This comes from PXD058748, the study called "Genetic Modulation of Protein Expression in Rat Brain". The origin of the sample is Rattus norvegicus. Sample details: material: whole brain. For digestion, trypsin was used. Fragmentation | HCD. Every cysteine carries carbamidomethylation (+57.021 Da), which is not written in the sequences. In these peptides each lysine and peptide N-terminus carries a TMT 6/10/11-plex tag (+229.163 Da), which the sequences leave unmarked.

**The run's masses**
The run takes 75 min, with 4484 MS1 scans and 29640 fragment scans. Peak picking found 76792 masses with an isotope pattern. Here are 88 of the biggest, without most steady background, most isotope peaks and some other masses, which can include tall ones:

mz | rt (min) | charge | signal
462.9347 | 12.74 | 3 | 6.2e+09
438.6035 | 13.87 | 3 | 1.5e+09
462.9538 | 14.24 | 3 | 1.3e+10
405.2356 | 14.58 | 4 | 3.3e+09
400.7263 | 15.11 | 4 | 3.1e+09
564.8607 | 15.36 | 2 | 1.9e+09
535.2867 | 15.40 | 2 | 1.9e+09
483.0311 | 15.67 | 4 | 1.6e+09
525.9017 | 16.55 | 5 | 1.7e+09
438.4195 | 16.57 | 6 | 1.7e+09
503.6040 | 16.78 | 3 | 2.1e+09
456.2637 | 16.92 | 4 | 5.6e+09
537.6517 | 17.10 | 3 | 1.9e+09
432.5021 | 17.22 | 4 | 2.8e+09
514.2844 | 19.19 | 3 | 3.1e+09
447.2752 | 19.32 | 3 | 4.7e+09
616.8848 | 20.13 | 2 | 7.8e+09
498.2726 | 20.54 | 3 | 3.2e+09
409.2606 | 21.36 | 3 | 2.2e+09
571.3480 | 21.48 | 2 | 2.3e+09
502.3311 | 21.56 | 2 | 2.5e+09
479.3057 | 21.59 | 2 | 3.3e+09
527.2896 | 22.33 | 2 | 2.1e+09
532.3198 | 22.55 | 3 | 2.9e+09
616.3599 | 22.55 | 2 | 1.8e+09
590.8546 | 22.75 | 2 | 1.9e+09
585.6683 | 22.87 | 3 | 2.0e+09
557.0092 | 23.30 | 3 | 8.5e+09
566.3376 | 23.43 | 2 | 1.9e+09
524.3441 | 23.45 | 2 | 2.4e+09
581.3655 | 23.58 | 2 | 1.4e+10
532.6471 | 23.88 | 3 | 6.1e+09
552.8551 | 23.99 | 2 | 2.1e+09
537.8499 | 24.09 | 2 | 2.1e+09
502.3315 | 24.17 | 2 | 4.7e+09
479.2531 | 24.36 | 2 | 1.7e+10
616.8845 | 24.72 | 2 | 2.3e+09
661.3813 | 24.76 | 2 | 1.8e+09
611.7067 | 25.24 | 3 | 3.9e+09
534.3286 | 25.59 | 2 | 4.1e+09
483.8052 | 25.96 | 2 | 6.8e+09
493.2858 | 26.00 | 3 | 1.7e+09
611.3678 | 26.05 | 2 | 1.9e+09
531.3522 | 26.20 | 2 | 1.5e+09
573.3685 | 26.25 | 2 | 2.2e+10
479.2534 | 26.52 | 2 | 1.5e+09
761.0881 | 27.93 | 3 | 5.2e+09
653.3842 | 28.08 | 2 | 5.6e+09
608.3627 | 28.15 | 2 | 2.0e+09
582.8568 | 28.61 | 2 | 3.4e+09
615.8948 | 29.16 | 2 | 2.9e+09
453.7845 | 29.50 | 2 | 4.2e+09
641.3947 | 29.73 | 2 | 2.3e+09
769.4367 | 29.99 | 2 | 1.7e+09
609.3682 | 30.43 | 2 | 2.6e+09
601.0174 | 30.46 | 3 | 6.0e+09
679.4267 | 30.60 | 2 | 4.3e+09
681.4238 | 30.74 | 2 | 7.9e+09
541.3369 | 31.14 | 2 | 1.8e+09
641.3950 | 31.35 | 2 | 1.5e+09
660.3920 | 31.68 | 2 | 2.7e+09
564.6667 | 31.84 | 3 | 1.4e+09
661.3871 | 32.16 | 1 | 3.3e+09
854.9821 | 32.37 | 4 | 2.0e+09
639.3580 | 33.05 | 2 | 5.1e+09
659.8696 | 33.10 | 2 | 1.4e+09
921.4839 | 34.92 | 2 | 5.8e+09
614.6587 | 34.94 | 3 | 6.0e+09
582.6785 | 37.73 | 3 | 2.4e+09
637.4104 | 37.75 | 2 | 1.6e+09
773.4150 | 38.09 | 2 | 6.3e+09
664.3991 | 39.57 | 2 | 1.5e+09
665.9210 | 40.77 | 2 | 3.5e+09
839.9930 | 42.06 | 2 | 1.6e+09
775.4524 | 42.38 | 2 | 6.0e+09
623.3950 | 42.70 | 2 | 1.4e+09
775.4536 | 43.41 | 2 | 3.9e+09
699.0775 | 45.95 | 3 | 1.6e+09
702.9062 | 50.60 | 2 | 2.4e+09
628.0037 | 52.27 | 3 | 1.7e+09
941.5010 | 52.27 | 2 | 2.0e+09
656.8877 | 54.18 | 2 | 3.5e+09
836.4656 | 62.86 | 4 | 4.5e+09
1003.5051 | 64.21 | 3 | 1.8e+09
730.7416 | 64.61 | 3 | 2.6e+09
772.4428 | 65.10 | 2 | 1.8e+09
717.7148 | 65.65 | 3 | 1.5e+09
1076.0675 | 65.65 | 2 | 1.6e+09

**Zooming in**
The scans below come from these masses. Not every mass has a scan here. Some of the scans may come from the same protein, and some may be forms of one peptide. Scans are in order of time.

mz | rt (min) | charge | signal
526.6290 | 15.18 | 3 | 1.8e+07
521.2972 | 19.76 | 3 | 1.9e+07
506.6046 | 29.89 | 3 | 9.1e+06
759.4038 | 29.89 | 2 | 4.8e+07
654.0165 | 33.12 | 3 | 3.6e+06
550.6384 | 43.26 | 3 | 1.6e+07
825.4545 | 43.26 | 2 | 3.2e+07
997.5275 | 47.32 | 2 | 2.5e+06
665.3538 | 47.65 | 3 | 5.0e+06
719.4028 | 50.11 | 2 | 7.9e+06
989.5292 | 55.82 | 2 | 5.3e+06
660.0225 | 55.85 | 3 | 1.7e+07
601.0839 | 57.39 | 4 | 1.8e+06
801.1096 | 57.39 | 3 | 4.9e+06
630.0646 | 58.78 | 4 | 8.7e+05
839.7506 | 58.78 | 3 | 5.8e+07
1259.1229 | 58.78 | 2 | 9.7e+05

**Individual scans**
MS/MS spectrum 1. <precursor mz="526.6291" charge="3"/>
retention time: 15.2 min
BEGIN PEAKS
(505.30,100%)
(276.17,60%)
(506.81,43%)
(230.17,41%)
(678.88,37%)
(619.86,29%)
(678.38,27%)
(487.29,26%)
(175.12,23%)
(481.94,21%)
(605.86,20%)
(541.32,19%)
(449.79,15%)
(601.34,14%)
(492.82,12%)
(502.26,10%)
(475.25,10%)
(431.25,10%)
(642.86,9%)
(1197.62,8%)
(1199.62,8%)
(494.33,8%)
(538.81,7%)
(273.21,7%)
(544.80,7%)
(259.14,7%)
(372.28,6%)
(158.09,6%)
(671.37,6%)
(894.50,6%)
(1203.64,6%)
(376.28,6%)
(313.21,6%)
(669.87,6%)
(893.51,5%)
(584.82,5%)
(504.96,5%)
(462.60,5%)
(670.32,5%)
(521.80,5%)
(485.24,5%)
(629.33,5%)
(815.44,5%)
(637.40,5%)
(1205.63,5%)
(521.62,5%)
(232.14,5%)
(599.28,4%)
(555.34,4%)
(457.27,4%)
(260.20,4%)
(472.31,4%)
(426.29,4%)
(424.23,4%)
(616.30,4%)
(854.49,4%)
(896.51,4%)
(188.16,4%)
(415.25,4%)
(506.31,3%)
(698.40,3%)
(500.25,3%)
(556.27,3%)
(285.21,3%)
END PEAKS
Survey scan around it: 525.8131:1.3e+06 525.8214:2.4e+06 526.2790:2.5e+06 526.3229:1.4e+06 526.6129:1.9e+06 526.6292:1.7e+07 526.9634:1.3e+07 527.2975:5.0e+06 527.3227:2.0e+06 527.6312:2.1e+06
Assignment: M[Oxidation]LDKNPETR
Match probability: 99%
Ion assignments:
158.09 y1-NH3
175.12 y1
230.17 cleaved tag
259.14 y2-NH3
276.17 y2
426.29 b2-CH4SO
485.24 y4-NH3
487.29 y6^2+
502.26 y4
505.30 parent-CH4SO^3+
538.81 b5^2+
541.32 b3-CH4SO
544.80 y7^2+
599.28 y5-NH3
601.34 y8^2+
616.30 y5
642.86 b7-H2O^2+
698.40 int. KNPE

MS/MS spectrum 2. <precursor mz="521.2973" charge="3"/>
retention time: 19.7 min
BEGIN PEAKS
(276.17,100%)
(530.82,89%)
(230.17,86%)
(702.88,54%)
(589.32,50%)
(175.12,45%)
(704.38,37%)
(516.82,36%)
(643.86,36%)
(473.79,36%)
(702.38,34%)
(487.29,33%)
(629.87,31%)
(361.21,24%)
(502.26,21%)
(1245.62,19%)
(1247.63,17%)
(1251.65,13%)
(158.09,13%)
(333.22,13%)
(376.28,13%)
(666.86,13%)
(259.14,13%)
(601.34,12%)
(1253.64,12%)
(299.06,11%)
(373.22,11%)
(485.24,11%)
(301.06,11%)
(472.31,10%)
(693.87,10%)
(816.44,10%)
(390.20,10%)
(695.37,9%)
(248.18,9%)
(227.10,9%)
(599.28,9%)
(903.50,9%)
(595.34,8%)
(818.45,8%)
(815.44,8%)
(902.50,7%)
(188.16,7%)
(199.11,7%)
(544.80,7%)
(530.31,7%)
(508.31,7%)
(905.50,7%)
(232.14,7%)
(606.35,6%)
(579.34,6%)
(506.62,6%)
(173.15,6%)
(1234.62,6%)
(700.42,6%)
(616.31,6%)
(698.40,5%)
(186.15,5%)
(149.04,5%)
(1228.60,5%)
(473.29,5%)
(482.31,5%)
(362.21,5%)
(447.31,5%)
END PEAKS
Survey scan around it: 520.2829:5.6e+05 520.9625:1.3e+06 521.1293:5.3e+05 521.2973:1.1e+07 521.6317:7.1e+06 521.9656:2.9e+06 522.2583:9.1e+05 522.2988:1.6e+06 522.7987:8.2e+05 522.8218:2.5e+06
Relative to scan 1, this peptide measures about 16.00 Da lighter. Shared peaks include that scan's y1, y2, y4, y5, y6^2+, y7^2+ and y8^2+. Moved by the same mass, divided by the ion's charge: scan 1's b5^2+ to 530.82.
Assignment: MLDKNPETR
Match probability: 99%
Ion assignments:
158.09 y1-NH3
175.12 y1
199.11 int. PE-CO
227.10 int. PE
230.17 cleaved tag
259.14 y2-NH3
276.17 y2
333.22 a1
361.21 b1
472.31 int. KN
473.29 int. DK
473.79 b4^2+
485.24 y4-NH3
487.29 y6^2+
502.26 y4
530.82 b5^2+
544.80 y7^2+
579.34 b6^2+
589.32 b3
599.28 y5-NH3
601.34 y8^2+
616.31 y5
643.86 b7^2+
698.40 int. KNPE
700.42 int. LDKN

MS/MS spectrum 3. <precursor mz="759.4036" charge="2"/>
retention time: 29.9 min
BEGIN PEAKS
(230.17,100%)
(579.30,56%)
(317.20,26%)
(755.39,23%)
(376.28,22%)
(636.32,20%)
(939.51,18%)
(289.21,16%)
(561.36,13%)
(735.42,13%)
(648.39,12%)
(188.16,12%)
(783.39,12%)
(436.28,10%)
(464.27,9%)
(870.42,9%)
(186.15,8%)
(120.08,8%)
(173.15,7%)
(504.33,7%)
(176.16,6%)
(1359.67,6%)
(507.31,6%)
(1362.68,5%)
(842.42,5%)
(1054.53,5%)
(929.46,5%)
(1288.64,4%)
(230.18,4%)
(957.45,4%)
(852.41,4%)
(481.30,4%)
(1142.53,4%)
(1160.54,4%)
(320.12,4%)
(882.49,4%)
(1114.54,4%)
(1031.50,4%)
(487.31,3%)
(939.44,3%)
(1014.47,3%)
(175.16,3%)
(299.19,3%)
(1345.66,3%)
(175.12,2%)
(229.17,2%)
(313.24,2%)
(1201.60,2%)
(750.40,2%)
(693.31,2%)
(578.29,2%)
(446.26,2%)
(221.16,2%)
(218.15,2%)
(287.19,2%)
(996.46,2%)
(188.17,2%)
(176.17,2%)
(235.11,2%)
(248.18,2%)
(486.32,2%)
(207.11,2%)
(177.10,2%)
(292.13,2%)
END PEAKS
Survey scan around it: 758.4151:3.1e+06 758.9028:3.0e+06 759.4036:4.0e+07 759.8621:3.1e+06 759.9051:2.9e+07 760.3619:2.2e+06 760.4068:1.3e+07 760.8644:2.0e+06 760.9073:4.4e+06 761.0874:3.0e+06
Assignment: SFDGFSSGQK
Match probability: 99%
Ion assignments:
120.08 immonium F
207.11 int. FS-CO
230.17 cleaved tag
235.11 int. FS
289.21 a1
292.13 int. GFS
317.20 b1
320.12 int. FDG
376.28 y1
436.28 a2
446.26 b2-H2O
464.27 b2
486.32 y2-H2O
487.31 y2-NH3
504.33 y2
561.36 y3
579.30 b3
636.32 b4
648.39 y4
735.42 y5
750.40 parent-H2O^2+
755.39 a5
783.39 b5
842.42 a6
852.41 b6-H2O
870.42 b6
882.49 y6
929.46 a7
939.44 b7-H2O
939.51 y7
957.45 b7
996.46 b8-H2O
1014.47 b8
1054.53 y8
1114.54 a9
1142.53 b9
1201.60 y9

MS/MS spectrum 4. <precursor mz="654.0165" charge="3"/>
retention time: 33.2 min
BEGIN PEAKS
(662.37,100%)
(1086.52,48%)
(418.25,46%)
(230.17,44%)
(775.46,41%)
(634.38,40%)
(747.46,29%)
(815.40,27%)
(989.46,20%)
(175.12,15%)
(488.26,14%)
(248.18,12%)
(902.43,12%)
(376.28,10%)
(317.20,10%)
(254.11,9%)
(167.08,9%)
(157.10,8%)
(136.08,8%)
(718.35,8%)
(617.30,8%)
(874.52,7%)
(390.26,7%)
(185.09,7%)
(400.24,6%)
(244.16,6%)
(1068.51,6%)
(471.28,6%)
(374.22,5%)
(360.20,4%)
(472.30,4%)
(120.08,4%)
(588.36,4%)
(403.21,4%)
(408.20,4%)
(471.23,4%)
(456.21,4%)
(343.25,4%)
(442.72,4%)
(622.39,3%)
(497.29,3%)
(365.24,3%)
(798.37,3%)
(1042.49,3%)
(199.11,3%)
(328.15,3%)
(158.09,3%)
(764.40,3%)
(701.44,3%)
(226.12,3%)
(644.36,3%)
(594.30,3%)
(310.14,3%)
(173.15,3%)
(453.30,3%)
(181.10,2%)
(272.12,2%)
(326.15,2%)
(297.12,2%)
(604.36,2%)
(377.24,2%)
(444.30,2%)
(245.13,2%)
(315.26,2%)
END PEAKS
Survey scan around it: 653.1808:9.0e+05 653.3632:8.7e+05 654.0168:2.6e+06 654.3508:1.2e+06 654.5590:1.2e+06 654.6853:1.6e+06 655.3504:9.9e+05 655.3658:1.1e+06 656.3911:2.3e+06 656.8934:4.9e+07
Assignment: STPFIVPSSPTEQGQR
Match probability: 99%
Ion assignments:
120.08 immonium F
157.10 int. PS-CO
158.09 y1-NH3
167.08 int. PS-H2O
175.12 y1
181.10 int. TP-H2O
185.09 int. PS
199.11 int. TP
230.17 cleaved tag
245.13 int. PF
254.11 int. PSS-H2O
272.12 int. PSS
310.14 int. PTE-H2O
317.20 b1
328.15 int. PTE
360.20 y3
390.26 a2
400.24 b2-H2O
408.20 y7^2+
418.25 b2
442.72 y8-H2O^2+
456.21 int. PTEQ
471.23 y4-NH3
488.26 y4
497.29 b3-H2O
617.30 y5
634.38 a4
644.36 b4-H2O
662.37 b4
718.35 y6
747.46 a5
775.46 b5
798.37 y7-NH3
815.40 y7
874.52 b6
902.43 y8
989.46 y9
1068.51 y10-H2O
1086.52 y10

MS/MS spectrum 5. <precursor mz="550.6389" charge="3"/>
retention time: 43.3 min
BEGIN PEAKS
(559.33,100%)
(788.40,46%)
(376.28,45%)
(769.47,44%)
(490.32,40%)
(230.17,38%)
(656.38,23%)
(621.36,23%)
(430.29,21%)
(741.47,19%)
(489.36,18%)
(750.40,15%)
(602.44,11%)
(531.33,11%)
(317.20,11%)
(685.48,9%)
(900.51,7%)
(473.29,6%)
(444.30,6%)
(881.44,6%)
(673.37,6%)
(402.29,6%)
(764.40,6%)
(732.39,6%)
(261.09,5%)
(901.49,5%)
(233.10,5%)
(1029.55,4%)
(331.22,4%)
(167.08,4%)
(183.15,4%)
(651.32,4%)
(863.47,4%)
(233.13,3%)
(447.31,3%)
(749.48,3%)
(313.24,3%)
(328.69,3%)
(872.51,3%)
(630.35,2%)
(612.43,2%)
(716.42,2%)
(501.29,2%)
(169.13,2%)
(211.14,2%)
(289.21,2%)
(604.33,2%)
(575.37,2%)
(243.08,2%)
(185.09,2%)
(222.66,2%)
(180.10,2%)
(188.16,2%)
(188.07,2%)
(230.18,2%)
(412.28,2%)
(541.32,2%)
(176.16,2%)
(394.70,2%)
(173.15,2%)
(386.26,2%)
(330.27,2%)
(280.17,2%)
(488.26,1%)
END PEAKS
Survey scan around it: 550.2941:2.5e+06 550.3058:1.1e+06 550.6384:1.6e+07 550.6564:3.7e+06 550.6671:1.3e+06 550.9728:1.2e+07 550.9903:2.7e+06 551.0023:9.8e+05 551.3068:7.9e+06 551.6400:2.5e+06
Assignment: SLEPLMEMNK
Match probability: 99%
Ion assignments:
183.15 int. PL-CO
211.14 int. PL
230.17 cleaved tag
233.10 int. ME-CO
243.08 int. ME-H2O
261.09 int. ME
289.21 a1
317.20 b1
376.28 y1
402.29 a2
412.28 b2-H2O
430.29 b2
473.29 y2-NH3
490.32 y2
531.33 a3
541.32 b3-H2O
559.33 b3
604.33 y3-NH3
621.36 y3
656.38 b4
732.39 y4-H2O
741.47 a5
750.40 y4
769.47 b5
872.51 a6
881.44 y5
900.51 b6
1029.55 b7

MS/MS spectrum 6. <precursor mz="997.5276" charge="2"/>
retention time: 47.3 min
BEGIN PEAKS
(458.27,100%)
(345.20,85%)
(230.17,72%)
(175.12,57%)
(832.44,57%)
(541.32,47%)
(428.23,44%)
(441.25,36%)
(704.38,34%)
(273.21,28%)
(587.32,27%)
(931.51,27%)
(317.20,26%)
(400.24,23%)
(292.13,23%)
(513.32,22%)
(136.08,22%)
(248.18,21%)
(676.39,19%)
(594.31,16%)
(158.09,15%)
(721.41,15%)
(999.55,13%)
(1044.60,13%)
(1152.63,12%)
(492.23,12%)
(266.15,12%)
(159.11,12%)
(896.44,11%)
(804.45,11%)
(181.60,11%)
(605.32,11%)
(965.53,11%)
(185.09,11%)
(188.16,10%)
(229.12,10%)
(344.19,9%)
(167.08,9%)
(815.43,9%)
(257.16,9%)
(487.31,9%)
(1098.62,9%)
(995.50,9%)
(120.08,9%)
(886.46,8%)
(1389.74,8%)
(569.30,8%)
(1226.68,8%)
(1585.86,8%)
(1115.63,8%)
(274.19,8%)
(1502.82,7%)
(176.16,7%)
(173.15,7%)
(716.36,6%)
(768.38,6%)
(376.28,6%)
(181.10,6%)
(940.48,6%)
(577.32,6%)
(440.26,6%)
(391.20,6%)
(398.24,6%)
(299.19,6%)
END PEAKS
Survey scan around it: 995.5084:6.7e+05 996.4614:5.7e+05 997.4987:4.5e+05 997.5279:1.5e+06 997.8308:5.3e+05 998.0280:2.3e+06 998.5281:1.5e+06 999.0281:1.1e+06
Assignment: DM[Oxidation]LYQVLAVEEPSVR
Match probability: 99%
Ion assignments:
136.08 immonium Y
158.09 y1-NH3
167.08 int. PS-H2O
175.12 y1
185.09 int. PS
229.12 int. VE
230.17 cleaved tag
257.16 y2-NH3
274.19 y2
292.13 int. YQ
317.20 a1
344.19 y3-NH3
345.20 b1
391.20 int. YQV
428.23 b2-CH4SO
440.26 y4-H2O
441.25 y4-NH3
458.27 y4
492.23 b2
541.32 b3-CH4SO
569.30 y5-H2O
577.32 a3
587.32 y5
605.32 b3
704.38 b4-CH4SO
716.36 y6
768.38 b4
815.43 y7
832.44 b5-CH4SO
886.46 y8
896.44 b5
931.51 b6-CH4SO
965.53 parent-CH4SO^2+
995.50 b6
999.55 y9
1044.60 b7-CH4SO
1098.62 y10
1115.63 b8-CH4SO
1226.68 y11
1389.74 y12
1502.82 y13
1585.86 y14-CH4SO

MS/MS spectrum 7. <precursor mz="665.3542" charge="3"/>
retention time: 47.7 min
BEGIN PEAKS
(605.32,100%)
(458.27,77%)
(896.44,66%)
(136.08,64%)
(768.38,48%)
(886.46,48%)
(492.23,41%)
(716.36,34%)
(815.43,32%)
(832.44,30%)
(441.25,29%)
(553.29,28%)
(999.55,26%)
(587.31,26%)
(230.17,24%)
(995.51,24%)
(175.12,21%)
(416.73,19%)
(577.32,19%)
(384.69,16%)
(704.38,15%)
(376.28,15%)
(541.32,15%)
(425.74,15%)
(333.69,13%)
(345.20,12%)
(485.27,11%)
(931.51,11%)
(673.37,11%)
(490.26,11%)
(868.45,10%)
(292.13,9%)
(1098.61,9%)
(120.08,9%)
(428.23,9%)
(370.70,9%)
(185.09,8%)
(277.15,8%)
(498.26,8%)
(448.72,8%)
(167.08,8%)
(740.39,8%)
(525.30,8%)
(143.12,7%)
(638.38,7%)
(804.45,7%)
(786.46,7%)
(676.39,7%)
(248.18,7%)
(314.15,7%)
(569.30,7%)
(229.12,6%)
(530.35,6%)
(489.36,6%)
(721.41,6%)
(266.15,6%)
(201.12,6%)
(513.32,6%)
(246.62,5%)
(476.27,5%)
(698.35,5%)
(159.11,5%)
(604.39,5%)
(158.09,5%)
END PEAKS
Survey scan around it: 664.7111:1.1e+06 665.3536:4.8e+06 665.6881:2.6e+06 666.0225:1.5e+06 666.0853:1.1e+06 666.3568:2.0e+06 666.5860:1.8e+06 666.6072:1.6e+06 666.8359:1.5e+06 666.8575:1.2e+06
The same neutral mass as scan 6, at another charge and at about the same time. The peaks in common include scan 6's y1, y4, y5, y6, y7, y8, y9 and y10.
Assignment: DM[Oxidation]LYQVLAVEEPSVR
Match probability: 99%
Ion assignments:
136.08 immonium Y
158.09 y1-NH3
167.08 int. PS-H2O
175.12 y1
185.09 int. PS
201.12 int. VE-CO
229.12 int. VE
230.17 cleaved tag
292.13 int. YQ
345.20 b1
428.23 b2-CH4SO
441.25 y4-NH3
458.27 y4
492.23 b2
541.32 b3-CH4SO
569.30 y5-H2O
577.32 a3
587.31 y5
605.32 b3
698.35 y6-H2O
704.38 b4-CH4SO
716.36 y6
740.39 a4
768.38 b4
815.43 y7
832.44 b5-CH4SO
868.45 y8-H2O
886.46 y8
896.44 b5
931.51 b6-CH4SO
995.51 b6
999.55 y9
1098.61 y10

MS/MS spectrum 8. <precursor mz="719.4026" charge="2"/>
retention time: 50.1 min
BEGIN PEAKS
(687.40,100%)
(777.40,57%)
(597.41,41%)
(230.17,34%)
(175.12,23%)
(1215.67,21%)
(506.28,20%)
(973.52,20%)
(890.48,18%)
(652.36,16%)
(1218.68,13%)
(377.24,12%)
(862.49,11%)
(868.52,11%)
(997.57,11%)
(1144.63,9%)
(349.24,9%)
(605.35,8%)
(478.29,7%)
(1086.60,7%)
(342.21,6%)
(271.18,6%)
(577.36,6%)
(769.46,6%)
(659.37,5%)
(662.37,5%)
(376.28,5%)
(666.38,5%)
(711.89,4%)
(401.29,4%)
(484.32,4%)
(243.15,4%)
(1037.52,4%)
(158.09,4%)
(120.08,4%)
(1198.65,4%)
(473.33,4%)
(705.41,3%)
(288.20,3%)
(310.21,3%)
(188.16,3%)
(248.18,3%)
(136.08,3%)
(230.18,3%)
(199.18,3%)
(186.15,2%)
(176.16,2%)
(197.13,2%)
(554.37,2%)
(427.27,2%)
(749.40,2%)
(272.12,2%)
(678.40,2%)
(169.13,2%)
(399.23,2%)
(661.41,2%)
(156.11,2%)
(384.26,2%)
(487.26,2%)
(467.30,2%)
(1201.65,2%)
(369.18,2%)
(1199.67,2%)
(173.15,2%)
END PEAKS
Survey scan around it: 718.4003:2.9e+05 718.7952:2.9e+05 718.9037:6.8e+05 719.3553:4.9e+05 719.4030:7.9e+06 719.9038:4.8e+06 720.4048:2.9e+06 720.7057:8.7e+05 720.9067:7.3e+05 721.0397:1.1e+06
Assignment: FEVGDIM[Oxidation]LIR
Match probability: 99%
Ion assignments:
120.08 immonium F
158.09 y1-NH3
175.12 y1
230.17 cleaved tag
271.18 y2-NH3
272.12 int. VGD
288.20 y2
349.24 a1
377.24 b1
384.26 y3-NH3
401.29 y3
478.29 a2
484.32 y4-CH4SO
506.28 b2
577.36 a3
597.41 y5-CH4SO
605.35 b3
661.41 y5
662.37 b4
687.40 parent-CH4SO^2+
749.40 a5
769.46 y7-CH4SO
777.40 b5
862.49 a6
868.52 y8-CH4SO
890.48 b6
973.52 b7-CH4SO
997.57 y9-CH4SO
1037.52 b7
1086.60 b8-CH4SO

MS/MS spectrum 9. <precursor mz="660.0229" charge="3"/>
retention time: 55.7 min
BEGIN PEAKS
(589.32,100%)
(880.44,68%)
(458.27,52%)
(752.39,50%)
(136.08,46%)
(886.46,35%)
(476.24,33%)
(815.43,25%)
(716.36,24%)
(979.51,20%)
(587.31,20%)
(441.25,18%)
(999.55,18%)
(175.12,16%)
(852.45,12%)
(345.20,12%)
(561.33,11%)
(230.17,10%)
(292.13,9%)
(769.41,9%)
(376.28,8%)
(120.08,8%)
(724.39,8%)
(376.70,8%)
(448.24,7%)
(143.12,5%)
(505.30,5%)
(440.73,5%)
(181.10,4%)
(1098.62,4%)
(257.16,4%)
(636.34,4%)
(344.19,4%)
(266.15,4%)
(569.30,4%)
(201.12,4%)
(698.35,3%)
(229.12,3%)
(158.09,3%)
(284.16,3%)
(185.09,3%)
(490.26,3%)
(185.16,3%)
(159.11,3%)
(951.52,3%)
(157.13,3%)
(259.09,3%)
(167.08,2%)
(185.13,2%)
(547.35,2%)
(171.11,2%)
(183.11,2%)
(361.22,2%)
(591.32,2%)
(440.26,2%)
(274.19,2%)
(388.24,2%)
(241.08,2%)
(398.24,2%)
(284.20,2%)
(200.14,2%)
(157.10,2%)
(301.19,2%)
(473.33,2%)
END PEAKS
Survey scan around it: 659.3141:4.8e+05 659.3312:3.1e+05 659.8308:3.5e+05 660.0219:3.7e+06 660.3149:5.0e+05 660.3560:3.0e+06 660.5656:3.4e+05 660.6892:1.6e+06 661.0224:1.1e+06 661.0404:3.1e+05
Against scan 6, this peptide measures about 15.99 Da lighter. Recurring here: scan 6's y2, y4, y5, y6, y7, y8, y9 and y10. Shifted by that mass: that scan's b2 to 476.24, b3 to 589.32, b4 to 752.39, b5 to 880.44, b6 to 979.51.
Assignment: DMLYQVLAVEEPSVR
Match probability: 99%
Ion assignments:
136.08 immonium Y
143.12 int. AV-CO
157.10 int. PS-CO
157.13 int. LA-CO
158.09 y1-NH3
167.08 int. PS-H2O
171.11 int. AV
175.12 y1
185.09 int. PS
185.13 int. LA
201.12 int. VE-CO
229.12 int. VE
230.17 cleaved tag
241.08 int. EE-H2O
257.16 y2-NH3
259.09 int. EE
266.15 int. PSV-H2O
274.19 y2
284.16 int. PSV
284.20 int. VLA
292.13 int. YQ
344.19 y3-NH3
345.20 b1
361.22 y3
440.26 y4-H2O
441.25 y4-NH3
448.24 a2
458.27 y4
476.24 b2
561.33 a3
569.30 y5-H2O
587.31 y5
589.32 b3
698.35 y6-H2O
716.36 y6
724.39 a4
752.39 b4
815.43 y7
852.45 a5
880.44 b5
886.46 y8
951.52 a6
979.51 b6
999.55 y9
1098.62 y10

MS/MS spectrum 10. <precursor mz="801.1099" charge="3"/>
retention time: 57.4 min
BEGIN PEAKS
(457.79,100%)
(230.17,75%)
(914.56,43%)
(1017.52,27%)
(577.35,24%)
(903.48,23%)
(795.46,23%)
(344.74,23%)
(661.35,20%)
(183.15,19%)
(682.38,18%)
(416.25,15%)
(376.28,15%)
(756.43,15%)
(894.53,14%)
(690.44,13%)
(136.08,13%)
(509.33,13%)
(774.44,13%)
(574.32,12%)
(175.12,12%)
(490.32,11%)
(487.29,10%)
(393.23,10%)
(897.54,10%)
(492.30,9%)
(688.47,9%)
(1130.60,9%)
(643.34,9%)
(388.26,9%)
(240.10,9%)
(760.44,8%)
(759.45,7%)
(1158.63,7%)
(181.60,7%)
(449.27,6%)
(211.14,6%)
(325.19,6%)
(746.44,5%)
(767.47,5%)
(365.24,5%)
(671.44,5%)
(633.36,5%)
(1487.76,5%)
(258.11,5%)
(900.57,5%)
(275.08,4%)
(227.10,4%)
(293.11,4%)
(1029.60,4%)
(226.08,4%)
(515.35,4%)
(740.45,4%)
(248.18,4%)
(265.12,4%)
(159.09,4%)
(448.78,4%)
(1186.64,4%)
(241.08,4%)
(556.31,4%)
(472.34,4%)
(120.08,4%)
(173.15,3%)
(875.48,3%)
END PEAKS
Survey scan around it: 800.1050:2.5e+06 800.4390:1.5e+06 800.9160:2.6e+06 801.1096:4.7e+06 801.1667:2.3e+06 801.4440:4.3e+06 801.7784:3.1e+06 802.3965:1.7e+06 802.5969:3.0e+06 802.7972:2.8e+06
Assignment: WASSLENLLEDPEGVKR
Match probability: 99%
Ion assignments:
159.09 immonium W
175.12 y1
227.10 int. PE
230.17 cleaved tag
344.74 y4^2+
388.26 a1
416.25 b1
448.78 y6-H2O^2+
449.27 y6-NH3^2+
457.79 y6^2+
487.29 b2
515.35 y2-NH3
556.31 b3-H2O
574.32 b3
633.36 a4
643.34 b4-H2O
661.35 b4
671.44 y4-NH3
688.47 y4
740.45 int. PEGVK
746.44 a5
774.44 b5
875.48 a6
897.54 y6-NH3
903.48 b6
914.56 y6
1017.52 b7
1029.60 y7
1130.60 b8
1158.63 y8
1487.76 b11

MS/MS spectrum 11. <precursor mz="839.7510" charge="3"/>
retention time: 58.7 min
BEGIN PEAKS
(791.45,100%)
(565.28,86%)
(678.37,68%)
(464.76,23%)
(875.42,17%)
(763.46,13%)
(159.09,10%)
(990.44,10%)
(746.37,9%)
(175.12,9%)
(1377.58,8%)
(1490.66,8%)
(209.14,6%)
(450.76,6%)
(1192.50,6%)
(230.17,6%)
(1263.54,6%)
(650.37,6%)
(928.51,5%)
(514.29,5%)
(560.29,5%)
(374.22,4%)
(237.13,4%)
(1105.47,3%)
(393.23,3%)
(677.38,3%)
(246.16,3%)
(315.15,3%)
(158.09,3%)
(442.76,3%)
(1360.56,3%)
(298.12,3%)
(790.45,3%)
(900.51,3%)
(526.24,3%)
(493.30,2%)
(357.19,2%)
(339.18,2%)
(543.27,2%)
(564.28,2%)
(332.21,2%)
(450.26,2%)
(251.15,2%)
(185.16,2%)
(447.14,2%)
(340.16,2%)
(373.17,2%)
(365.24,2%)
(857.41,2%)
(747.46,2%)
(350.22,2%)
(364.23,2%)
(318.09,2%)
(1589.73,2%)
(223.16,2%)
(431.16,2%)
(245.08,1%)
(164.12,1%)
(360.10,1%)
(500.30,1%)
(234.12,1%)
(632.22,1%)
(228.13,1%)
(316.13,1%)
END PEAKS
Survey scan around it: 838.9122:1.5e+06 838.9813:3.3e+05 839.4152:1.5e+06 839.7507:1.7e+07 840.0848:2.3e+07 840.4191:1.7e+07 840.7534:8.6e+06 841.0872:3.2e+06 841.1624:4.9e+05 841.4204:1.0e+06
Assignment: YGDILHVINASDDEWWQAR
Match probability: 99%
Ion assignments:
158.09 y1-NH3
159.09 immonium W
175.12 y1
209.14 int. HV-CO
223.16 int. LH-CO
228.13 int. IN
230.17 cleaved tag
237.13 int. HV
245.08 int. DE
246.16 y2
251.15 int. LH
298.12 int. EW-H2O
315.15 int. WQ
316.13 int. EW
318.09 int. SDD
350.22 int. LHV
357.19 y3-NH3
360.10 int. DDE
364.23 int. ILH
365.24 a1
373.17 int. WW
374.22 y3
393.23 b1
431.16 int. DEW
447.14 int. SDDE
450.26 b2
464.76 b6^2+
514.29 b7^2+
543.27 y4-NH3
560.29 y4
565.28 b3
650.37 a4
678.37 b4
746.37 y5
763.46 a5
791.45 b5
857.41 y6-H2O
875.42 y6
900.51 a6
928.51 b6
990.44 y7
1105.47 y8
1192.50 y9
1263.54 y10
1360.56 y11-NH3
1377.58 y11
1490.66 y12
1589.73 y13

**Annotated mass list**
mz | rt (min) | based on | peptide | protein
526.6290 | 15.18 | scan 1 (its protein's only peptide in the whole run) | M[Oxidation]LDKNPETR | Camkk1 (rests on one peptide)
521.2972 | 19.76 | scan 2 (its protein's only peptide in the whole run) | MLDKNPETR | Camkk1 (rests on one peptide)
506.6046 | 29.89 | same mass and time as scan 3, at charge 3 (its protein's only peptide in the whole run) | SFDGFSSGQK | Hebp2 (rests on one peptide)
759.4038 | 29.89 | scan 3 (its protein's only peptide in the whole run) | SFDGFSSGQK | Hebp2 (rests on one peptide)
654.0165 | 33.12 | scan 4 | STPFIVPSSPTEQGQR | Tp53bp1
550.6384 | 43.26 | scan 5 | SLEPLMEMNK | Dlg2
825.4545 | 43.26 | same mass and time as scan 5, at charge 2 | SLEPLMEMNK | Dlg2
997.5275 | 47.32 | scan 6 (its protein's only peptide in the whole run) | DM[Oxidation]LYQVLAVEEPSVR | Spr (rests on one peptide)
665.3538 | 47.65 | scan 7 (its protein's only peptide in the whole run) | DM[Oxidation]LYQVLAVEEPSVR | Spr (rests on one peptide)
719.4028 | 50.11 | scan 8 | FEVGDIM[Oxidation]LIR | Pnp
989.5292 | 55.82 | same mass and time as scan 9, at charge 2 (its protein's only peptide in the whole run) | DMLYQVLAVEEPSVR | Spr (rests on one peptide)
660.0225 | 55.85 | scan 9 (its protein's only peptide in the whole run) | DMLYQVLAVEEPSVR | Spr (rests on one peptide)
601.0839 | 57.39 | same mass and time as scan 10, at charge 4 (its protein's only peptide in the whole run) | WASSLENLLEDPEGVKR | Rgs10 (rests on one peptide)
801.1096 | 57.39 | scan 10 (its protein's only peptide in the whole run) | WASSLENLLEDPEGVKR | Rgs10 (rests on one peptide)
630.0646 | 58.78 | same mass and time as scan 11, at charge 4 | YGDILHVINASDDEWWQAR | Dlg2 (or a close relative)
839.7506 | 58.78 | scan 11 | YGDILHVINASDDEWWQAR | Dlg2 (or a close relative)
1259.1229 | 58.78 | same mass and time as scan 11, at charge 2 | YGDILHVINASDDEWWQAR | Dlg2 (or a close relative)

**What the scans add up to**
- Scans 5 and 11: 2 peptides of Disks large homolog 2 (Dlg2, Q63622). These scans cover residues 564-582 and 782-791 of its 852 residues. 1 of the peptides could also come from a close relative.